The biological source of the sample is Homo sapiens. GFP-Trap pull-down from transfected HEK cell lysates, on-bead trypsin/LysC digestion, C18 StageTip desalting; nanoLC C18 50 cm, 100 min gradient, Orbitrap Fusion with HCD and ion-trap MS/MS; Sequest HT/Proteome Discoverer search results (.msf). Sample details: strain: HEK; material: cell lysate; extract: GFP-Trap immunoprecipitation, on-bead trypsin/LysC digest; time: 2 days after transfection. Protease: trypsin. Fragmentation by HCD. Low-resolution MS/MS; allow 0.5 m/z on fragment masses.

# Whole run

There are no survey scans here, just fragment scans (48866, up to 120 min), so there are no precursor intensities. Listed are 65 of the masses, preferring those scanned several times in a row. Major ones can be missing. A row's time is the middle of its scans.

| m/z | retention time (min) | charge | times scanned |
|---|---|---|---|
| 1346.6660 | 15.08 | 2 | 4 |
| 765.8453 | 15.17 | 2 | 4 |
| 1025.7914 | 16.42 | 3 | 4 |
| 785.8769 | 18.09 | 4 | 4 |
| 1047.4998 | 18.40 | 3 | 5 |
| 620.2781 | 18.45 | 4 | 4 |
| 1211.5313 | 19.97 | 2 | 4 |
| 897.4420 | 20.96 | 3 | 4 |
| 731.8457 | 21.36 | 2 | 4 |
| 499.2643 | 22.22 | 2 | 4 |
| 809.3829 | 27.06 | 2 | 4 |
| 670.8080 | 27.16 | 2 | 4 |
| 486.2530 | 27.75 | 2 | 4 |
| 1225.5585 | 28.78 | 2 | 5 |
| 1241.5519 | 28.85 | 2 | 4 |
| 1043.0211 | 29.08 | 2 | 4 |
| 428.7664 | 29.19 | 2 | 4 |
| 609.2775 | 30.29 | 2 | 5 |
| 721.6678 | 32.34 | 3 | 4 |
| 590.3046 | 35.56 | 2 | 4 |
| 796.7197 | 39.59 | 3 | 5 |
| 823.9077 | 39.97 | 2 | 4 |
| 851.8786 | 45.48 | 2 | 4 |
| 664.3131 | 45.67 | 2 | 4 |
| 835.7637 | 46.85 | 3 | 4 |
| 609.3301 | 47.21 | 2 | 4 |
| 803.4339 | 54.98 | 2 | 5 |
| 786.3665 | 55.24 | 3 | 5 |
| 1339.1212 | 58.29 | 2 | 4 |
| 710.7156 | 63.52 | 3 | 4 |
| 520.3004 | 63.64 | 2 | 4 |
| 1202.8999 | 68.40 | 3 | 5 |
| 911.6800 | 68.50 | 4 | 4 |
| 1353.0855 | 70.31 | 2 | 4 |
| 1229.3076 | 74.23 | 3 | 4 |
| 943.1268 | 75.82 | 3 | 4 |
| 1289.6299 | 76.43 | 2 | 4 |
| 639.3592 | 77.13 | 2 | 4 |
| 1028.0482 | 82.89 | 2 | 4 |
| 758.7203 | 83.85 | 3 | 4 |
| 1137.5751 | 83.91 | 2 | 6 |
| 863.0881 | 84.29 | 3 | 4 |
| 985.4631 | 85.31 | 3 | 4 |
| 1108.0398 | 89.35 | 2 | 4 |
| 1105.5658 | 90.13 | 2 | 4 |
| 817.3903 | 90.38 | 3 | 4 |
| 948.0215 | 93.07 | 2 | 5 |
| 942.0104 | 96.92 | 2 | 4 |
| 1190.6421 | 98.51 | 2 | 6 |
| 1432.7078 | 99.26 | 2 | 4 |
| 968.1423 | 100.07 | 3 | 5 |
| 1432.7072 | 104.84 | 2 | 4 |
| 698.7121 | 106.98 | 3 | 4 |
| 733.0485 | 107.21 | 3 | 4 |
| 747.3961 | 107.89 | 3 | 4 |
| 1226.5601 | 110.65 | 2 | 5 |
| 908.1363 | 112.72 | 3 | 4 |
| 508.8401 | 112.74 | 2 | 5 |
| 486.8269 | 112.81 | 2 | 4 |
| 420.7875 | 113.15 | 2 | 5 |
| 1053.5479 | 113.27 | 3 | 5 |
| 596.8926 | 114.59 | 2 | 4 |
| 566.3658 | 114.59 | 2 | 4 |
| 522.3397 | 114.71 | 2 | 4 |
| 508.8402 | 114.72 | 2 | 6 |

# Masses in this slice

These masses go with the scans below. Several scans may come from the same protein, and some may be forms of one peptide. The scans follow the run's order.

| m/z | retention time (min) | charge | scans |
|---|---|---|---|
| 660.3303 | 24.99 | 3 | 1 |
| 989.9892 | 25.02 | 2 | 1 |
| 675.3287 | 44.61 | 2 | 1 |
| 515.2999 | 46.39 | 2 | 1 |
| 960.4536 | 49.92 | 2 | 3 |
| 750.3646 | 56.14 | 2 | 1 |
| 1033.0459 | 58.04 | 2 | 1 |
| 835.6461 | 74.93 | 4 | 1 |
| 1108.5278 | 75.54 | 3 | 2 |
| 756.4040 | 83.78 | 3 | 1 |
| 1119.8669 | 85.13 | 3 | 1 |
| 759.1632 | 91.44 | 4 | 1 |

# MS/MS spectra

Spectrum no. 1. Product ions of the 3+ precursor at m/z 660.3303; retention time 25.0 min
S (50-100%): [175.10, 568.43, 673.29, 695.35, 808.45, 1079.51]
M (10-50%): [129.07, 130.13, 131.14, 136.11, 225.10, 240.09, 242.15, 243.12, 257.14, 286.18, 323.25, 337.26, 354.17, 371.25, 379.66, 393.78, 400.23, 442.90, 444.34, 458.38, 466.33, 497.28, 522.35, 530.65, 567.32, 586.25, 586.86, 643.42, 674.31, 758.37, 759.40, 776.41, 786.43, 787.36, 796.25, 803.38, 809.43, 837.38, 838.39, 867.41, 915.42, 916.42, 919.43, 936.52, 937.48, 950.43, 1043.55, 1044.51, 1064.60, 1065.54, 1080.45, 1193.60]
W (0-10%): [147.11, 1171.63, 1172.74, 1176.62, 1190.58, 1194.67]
Peaks accounted for: y1 +R = 175.10, y3 +YQ = 466.33, y4 +T = 567.32, y5 +Q = 695.35, y6 +I = 808.45, y7 +Q = 936.52, y8 +Q = 1064.60, y9 +E = 1193.60, b5 = 673.29, b5^2 = 337.26, b6 +I = 786.43, b6^2 = 393.78, b7 +E = 915.42, b7^2 = 458.38, b8 +Q = 1043.55, b8^2 = 522.35, b9 +Q = 1171.63, b9^2 = 586.25, y2-NH3 = 286.18, y9-NH3 = 1176.62, a6 = 758.37, imm(Y) = 136.11, b5 iso1 = 674.31, b6 iso1 = 787.36, y6 iso1 = 809.43, b7 iso1 = 916.42, y7 iso1 = 937.48, b8 iso1 = 1044.51, y8 iso1 = 1065.54, b9 iso1 = 1172.74, y9 iso1 = 1194.67
Matches:
  SYREHIEQQIQTYQR (prob. 99%)
Protein: Exocyst complex component 7 (EXOC7, Q9UPT5)

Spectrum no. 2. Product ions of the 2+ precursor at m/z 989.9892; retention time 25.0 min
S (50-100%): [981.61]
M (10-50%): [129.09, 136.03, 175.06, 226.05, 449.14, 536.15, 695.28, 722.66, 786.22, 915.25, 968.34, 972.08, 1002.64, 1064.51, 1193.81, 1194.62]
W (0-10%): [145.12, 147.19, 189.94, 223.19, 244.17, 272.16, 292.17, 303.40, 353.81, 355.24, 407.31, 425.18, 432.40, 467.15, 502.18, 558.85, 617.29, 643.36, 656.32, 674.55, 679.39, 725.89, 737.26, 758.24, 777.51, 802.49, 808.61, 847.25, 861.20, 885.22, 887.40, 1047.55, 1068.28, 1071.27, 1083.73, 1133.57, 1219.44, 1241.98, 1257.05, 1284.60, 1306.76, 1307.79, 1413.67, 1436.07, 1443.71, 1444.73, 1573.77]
The same neutral mass as scan 1, in a different charge state and at about the same time. Recurring here: that scan's b6, b7, y1, y5, y6, y8 and y9.
Peaks accounted for: y1 +R = 175.06, y5 = 695.28, y6 +I = 808.61, y8 +QQ = 1064.51, y9 +E = 1193.81, y10 +I = 1306.76, y11 +H = 1443.71, y11^2 = 722.66, b3 +SYR = 407.31, b4 +E = 536.15, b6 +HI = 786.22, b7 +E = 915.25, b10 +QQI = 1284.60, y3-NH3 = 449.14, y8-NH3 = 1047.55, b5-NH3 = 656.32, a2 = 223.19, a6 = 758.24, a7 = 887.40, imm(Y) = 136.03, y9 iso1 = 1194.62, y10 iso1 = 1307.79
Matches:
  SYREHIEQQIQTYQR (prob. 99%)
Protein: Exocyst complex component 7 (EXOC7, Q9UPT5)

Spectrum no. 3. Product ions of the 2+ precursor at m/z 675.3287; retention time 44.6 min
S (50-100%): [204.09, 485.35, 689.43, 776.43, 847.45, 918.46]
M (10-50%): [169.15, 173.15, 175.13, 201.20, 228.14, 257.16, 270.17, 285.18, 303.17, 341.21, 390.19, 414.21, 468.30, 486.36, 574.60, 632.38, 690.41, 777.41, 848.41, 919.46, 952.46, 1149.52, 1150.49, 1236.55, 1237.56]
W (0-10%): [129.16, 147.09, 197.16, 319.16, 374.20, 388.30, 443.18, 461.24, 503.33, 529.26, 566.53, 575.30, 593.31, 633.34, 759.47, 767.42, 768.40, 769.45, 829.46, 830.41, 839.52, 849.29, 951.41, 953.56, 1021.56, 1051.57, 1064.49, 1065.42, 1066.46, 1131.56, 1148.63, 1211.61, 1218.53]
Peaks accounted for: y1 +K = 147.09, y3 +RA = 374.20, y4 +E = 503.33, y5 +E = 632.38, y7 +SE = 848.41, y8 +C = 951.41, y9 +I = 1064.49, b7 = 847.45, y1-H2O = 129.16, y2-NH3 = 201.20, b7-H2O = 829.46, b4-NH3 or y4-H2O = 485.35, y5 iso1 = 633.34, y7 iso1 = 849.29, y9 iso1 = 1065.42
Matches:
  ERICSEEERAK (prob. 90%)
Protein: MICOS complex subunit MIC19 (CHCHD3, Q9NX63)

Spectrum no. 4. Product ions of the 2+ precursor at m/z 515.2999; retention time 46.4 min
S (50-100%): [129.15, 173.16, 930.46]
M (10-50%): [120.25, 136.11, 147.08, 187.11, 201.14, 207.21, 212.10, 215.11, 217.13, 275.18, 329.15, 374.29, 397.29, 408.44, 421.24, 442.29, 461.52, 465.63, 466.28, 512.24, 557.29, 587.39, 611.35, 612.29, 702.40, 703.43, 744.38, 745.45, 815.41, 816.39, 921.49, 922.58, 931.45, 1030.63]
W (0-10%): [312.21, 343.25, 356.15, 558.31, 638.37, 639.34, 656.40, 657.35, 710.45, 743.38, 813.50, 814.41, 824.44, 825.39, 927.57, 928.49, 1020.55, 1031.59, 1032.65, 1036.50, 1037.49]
Peaks accounted for: y1 +K = 147.08, y2 +K = 275.18, y6 = 702.40, y7 +L = 815.41, y7^2 = 408.44, y8 +D = 930.46, b2 +VD = 215.11, b5 +LSP = 512.24, b8^2 +KDK = 442.29, y1-H2O = 129.15, a2 = 187.11, y6 iso1 = 703.43, y7 iso1 = 816.39, y8 iso1 = 931.45
Matches:
  VDLSPKDKK (prob. 85%)
  another sequence or form (prob. 15%)
Protein: Protein disulfide-isomerase A5 (PDIA5, Q14554)

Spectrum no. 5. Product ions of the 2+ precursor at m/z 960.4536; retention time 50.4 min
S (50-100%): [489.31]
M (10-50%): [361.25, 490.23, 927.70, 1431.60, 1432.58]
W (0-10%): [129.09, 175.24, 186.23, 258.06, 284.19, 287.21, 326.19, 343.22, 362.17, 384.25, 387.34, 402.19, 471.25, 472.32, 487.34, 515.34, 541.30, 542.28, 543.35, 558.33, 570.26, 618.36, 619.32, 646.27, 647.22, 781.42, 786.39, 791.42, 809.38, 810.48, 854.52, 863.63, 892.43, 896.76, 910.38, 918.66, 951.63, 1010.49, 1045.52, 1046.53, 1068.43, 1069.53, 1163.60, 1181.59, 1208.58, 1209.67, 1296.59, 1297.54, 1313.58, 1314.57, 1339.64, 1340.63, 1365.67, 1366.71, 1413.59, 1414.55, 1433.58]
Peaks accounted for: y3 +WRK = 489.31, b4 = 402.19, b5 +I = 515.34, b6 +M = 646.27, b7 +Y = 809.38, b8 +T = 910.38, b11 +GTL = 1181.59, b12 +D = 1296.59, b13 +C[+31.9898] = 1431.60, y1-H2O = 129.09, y3-H2O = 471.25, y3-NH3 = 472.32, b4-H2O = 384.25, b8-H2O = 892.43, b11-H2O = 1163.60, b13-H2O = 1413.59, a5 = 487.34, precursor-H2O^2 = 951.63, y3 iso1 = 490.23, b6 iso1 = 647.22, b7 iso1 = 810.48, b12 iso1 = 1297.54, b13 iso1 = 1432.58
Matches:
  KGTDIMYTGTLDC[+31.9898]WRK (prob. 35%)
  another sequence or form (prob. 65%)
Protein: ADP/ATP translocase 2 (SLC25A5, P05141), if the peptide is right

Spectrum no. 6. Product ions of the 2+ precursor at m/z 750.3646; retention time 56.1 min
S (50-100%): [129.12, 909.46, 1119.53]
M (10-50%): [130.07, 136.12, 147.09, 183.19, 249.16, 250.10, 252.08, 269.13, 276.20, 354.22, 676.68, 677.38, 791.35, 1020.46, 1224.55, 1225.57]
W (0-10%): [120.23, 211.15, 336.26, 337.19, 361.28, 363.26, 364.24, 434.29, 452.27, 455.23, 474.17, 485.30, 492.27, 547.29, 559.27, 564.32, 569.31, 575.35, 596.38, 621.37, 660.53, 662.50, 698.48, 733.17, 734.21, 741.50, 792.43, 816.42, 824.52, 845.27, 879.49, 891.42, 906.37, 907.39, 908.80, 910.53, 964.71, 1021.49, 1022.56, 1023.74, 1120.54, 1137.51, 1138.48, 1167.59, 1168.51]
Peaks accounted for: y1 +K = 147.09, y2 +C = 250.10, y3 +L = 363.26, y4 +E = 492.27, y5 +E = 621.37, y7 +GL = 791.35, y8 +D = 906.37, y9 +N = 1020.46, y10 +F = 1167.59, y11 +G = 1224.55, y12^2 +K = 676.68, b2 +FK = 276.20, b8 = 879.49, b10 +EE = 1137.51, y1-H2O = 129.12, y4-H2O = 474.17, b10-H2O = 1119.53, a4 = 452.27, precursor-H2O^2 = 741.50, y7 iso1 = 792.43, y9 iso1 = 1021.49, y11 iso1 = 1225.57
Matches:
  FKGFNDGLEELCK (prob. 90%)
Protein: Exocyst complex component 7 (EXOC7, Q9UPT5)

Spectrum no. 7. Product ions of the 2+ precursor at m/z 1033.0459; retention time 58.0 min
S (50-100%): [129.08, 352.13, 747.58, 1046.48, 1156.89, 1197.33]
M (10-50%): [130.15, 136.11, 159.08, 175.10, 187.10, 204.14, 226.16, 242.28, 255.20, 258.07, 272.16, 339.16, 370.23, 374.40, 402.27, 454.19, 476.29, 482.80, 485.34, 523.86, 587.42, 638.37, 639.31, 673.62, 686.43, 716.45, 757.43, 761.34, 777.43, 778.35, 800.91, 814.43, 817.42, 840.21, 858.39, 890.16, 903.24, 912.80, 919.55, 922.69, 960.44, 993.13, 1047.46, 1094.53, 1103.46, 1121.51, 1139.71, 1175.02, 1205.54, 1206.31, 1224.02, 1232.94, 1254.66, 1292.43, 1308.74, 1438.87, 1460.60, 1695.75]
Peaks accounted for: y4 = 476.29, y6 +RD = 747.58, y9 +SFI = 1094.53, y11 +TL = 1308.74, y14 +EEE = 1695.75, y15^2 +Q = 912.80, b2 +LK = 242.28, b3 +Q = 370.23, b6 +EEE = 757.43, b7 +T = 858.39, b10 +LSF = 1205.54, y1-H2O = 129.08, y2-H2O = 258.07, b3-H2O = 352.13
Matches:
  LKQEEETLSFIRDSLEK (prob. 99%)
Protein: Exocyst complex component 7 (EXOC7, Q9UPT5)

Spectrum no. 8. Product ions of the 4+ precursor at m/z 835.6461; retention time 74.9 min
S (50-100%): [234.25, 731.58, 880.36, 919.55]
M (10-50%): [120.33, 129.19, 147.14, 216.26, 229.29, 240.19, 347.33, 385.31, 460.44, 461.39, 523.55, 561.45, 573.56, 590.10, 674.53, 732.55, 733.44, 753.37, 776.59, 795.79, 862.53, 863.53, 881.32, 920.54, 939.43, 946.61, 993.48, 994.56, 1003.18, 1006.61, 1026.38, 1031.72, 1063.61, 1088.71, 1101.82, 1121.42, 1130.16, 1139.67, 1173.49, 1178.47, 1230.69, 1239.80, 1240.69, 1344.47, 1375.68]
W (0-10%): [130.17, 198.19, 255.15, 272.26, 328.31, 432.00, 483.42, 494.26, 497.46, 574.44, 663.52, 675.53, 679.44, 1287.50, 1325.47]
Peaks accounted for: y1 +K = 147.14, y2 +S = 234.25, y3 +I = 347.33, y5 +LL = 573.56, y6 +T = 674.53, y7 +G = 731.58, y8 +M = 862.53, y8^2 = 432.00, y9 +G = 919.55, y10 +S = 1006.61, y11 +G = 1063.61, y24^2 = 1173.49, b5 = 561.45, b17^2 = 946.61, b18^2 +L = 1003.18, b19^2 +G = 1031.72, b21^2 +GG = 1088.71, b25^2 = 1239.80, y1-H2O = 129.19, y2-H2O = 216.26, b2-H2O = 240.19, b3-NH3 = 328.31, b22-H2O^2 = 1130.16, b25-H2O^2 = 1230.69, y4 or y9^2 = 460.44, y5 iso1 = 574.44, y6 iso1 = 675.53, y7 iso1 = 732.55, y8 iso1 = 863.53, y9 iso1 = 920.54
Matches:
  KESESCDCLQGFQLTH[+15.9949]S[-18.0106]LGGGTGSGMGTLLISK (prob. 40%)
  another sequence or form (prob. 60%)
Protein: Tubulin beta-2A chain (TUBB2A, Q13885) (or a close relative), if the peptide is right

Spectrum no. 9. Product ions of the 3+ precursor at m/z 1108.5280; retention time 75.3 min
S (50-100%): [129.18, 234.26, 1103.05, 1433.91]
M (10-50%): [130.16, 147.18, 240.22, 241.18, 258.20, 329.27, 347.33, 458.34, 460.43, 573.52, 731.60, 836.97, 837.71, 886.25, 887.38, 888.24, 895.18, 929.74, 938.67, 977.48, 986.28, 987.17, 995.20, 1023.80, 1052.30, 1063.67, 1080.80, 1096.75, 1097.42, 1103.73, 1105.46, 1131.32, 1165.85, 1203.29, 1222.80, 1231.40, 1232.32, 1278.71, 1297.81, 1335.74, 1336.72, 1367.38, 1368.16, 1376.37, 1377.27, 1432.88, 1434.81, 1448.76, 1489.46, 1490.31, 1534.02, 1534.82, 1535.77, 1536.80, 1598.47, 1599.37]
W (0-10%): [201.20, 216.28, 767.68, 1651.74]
Peaks accounted for: y1 +K = 147.18, y2 +S = 234.26, y3 +I = 347.33, y4 +L = 460.43, y5 +L = 573.52, y7 +GT = 731.60, y11 = 1063.67, y14 +GGT = 1278.71, y15 +G = 1335.74, y16 +L = 1448.76, y18^2 +HS = 836.97, y31^2 = 1534.02, y32^2 +E = 1598.47, b2 +KE = 258.20, b9 = 977.48, b10 +Q = 1105.46, b15 = 1651.74, b16^2 +H = 895.18, b17^2 +S = 938.67, b18^2 +L = 995.20, b19^2 +G = 1023.80, b20^2 +G = 1052.30, b21^2 +G = 1080.80, b22^2 +T = 1131.32, b24^2 +GS = 1203.29, b28^2 = 1376.37, b29^2 +L = 1432.88, b30^2 +L = 1489.46, y1-H2O = 129.18, y2-H2O = 216.28, y3-H2O = 329.27, b2-H2O = 240.22, b25-H2O^2 = 1222.80, b28-H2O^2 = 1367.38, y15 iso1 = 1336.72
Matches:
  KESE[-18.0106]SCDCLQGFQLTHSLGGGTGSGMGTLLISK (prob. 15%)
  KES[-18.0106]ESCDCLQGFQLTHSLGGGTGSGMGTLLISK (prob. 10%)
  KESESCD[-18.0106]CLQGFQLTHSLGGGTGSGMGTLLISK (prob. 5%)
  KESES[-18.0106]CDCLQGFQLTHSLGGGTGSGMGTLLISK (prob. 5%)
  another sequence or form (prob. 65%)
Localization is not certain.
Protein: Tubulin beta-2A chain (TUBB2A, Q13885) (or a close relative), if the peptide is right

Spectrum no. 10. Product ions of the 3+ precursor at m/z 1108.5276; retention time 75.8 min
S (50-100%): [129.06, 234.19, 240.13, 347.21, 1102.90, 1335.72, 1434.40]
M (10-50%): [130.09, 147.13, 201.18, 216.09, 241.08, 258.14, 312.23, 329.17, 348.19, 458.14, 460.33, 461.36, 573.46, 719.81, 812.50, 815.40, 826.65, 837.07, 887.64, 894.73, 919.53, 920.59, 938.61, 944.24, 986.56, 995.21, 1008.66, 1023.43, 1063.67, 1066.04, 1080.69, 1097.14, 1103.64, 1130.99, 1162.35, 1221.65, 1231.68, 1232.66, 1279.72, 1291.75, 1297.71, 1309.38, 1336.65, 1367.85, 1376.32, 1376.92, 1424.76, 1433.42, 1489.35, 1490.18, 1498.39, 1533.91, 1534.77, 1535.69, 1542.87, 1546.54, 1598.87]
Peaks accounted for: y1 +K = 147.13, y2 +S = 234.19, y3 +I = 347.21, y4 +L = 460.33, y5 +L = 573.46, y9 = 919.53, y11 +GS = 1063.67, y13 +GT = 1221.65, y15 +GG = 1335.72, y18^2 +HSL = 837.07, y19^2 +T = 887.64, y20^2 +L = 944.24, y29^2 = 1434.40, y31^2 +SE[-18.0106] = 1533.91, y32^3 +E = 1066.04, b2 +KE = 258.14, b11 = 1162.35, b12 +F = 1309.38, b15^2 +QLT = 826.65, b16^2 +H = 894.73, b17^2 +S = 938.61, b18^2 +L = 995.21, b19^2 +G = 1023.43, b21^2 +GG = 1080.69, b22^2 +T = 1130.99, b25^2 +GSG = 1231.68, b28^2 +MGT = 1376.32, b30^2 +LL = 1489.35, y1-H2O = 129.06, y2-H2O = 216.09, b2-H2O = 240.13, precursor-H2O^3 = 1102.90, y4 iso1 = 461.36, y15 iso1 = 1336.65
Matches:
  KESE[-18.0106]SCDCLQGFQLTHSLGGGTGSGMGTLLISK (prob. 10%)
  KESESCD[-18.0106]CLQGFQLTHSLGGGTGSGMGTLLISK (prob. 10%)
  KES[-18.0106]ESCDCLQGFQLTHSLGGGTGSGMGTLLISK (prob. 10%)
  KESES[-18.0106]CDCLQGFQLTHSLGGGTGSGMGTLLISK (prob. 5%)
  another sequence or form (prob. 65%)
Localization is not certain.
Protein: Tubulin beta-2A chain (TUBB2A, Q13885) (or a close relative), if the peptide is right

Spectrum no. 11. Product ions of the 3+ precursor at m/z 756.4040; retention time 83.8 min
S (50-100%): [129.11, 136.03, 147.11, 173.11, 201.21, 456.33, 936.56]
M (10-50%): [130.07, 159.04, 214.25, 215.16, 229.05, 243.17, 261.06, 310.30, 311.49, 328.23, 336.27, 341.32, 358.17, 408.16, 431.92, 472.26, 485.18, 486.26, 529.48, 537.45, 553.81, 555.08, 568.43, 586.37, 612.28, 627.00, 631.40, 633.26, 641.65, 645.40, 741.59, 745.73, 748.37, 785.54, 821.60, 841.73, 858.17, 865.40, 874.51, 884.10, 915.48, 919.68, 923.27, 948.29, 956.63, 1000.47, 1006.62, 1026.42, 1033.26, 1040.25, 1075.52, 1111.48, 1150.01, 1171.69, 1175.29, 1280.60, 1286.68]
Peaks accounted for: no assignments
Matches: no peptide assigned

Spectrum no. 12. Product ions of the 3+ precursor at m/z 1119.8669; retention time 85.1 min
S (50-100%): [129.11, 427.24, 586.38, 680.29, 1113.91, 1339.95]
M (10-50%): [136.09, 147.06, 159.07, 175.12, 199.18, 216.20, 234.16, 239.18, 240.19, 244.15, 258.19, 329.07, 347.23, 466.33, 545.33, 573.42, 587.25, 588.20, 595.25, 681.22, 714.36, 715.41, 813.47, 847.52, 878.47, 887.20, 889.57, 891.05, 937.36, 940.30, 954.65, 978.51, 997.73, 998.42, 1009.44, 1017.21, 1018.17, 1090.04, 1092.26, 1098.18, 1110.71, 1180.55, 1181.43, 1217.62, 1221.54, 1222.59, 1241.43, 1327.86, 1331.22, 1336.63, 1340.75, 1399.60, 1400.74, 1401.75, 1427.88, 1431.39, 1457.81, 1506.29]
Peaks accounted for: y1 +K = 147.06, y2 +S = 234.16, y3 +I = 347.23, y5 +LL = 573.42, y8 +M[+15.9949]GT = 878.47, y28^2 = 1399.60, b2 +KE = 258.19, b30^2 = 1506.29, y1-H2O = 129.11, y2-H2O = 216.20, b9-NH3 = 978.51, y12 or b11 = 1180.55, precursor-H2O^3 = 1113.91
Matches:
  KESESCDCLQGFQLTHSLGGGTGSGM[+15.9949]GTLLISK (prob. 90%)
Protein: Tubulin beta-2A chain (TUBB2A, Q13885) (or a close relative)

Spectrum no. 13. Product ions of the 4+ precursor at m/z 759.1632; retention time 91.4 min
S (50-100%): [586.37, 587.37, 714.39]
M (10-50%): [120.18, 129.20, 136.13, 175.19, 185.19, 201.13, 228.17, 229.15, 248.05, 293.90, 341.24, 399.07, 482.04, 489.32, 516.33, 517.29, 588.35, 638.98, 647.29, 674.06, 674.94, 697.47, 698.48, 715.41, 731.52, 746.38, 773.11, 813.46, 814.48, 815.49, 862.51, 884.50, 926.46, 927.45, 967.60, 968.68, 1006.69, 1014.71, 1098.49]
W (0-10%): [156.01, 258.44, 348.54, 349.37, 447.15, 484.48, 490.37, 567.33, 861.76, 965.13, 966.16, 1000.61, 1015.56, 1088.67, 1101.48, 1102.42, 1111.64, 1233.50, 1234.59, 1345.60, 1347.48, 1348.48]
Peaks accounted for: y6 = 516.33, y7 +M = 647.29, y8 +V = 746.38, y10 +FL = 1006.69, y12 +EV = 1234.59, y19^2 = 968.68, b3^2 +FRP = 201.13, b7 = 884.50, b9 +TI = 1098.49, b17^2 = 965.13, b18^2 +V = 1014.71, y13-NH3 = 1345.60, b8-H2O = 967.60, imm(F) = 120.18, y6 iso1 = 517.29
Matches:
  FRPLQLETINVTMAGKEVFLVMPTGGGK (prob. 90%)
Protein: ATP-dependent DNA helicase Q1 (RECQL, P46063)

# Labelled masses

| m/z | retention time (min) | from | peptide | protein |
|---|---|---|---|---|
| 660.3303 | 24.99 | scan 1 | SYREHIEQQIQTYQR | EXOC7 |
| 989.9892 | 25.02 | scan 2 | SYREHIEQQIQTYQR | EXOC7 |
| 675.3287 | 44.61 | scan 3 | ERICSEEERAK | CHCHD3 |
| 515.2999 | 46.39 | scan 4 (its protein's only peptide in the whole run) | VDLSPKDKK | PDIA5 (rests on one peptide) |
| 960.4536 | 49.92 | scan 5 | KGTDIMYTGTLDC[+31.9898]WRK (only a guess) | SLC25A5, if the peptide is right |
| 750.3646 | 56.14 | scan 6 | FKGFNDGLEELCK | EXOC7 |
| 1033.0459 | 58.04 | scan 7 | LKQEEETLSFIRDSLEK | EXOC7 |
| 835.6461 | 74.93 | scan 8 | KESESCDCLQGFQLTH[+15.9949]S[-18.0106]LGGGTGSGMGTLLISK (only a guess) | TUBB2A (or a close relative), if the peptide is right |
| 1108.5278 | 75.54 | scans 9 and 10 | KESE[-18.0106]SCDCLQGFQLTHSLGGGTGSGMGTLLISK (only a guess) | TUBB2A (or a close relative), if the peptide is right |
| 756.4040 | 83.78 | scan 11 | unknown | - |
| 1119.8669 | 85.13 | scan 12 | KESESCDCLQGFQLTHSLGGGTGSGM[+15.9949]GTLLISK | TUBB2A (or a close relative) |
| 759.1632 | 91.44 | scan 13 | FRPLQLETINVTMAGKEVFLVMPTGGGK | RECQL |

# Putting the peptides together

- Scans 1, 2, 6 and 7: 3 peptides of Exocyst complex component 7 (EXOC7, Q9UPT5). These scans cover residues 18-34, 607-621 and 656-668 of its 735 residues.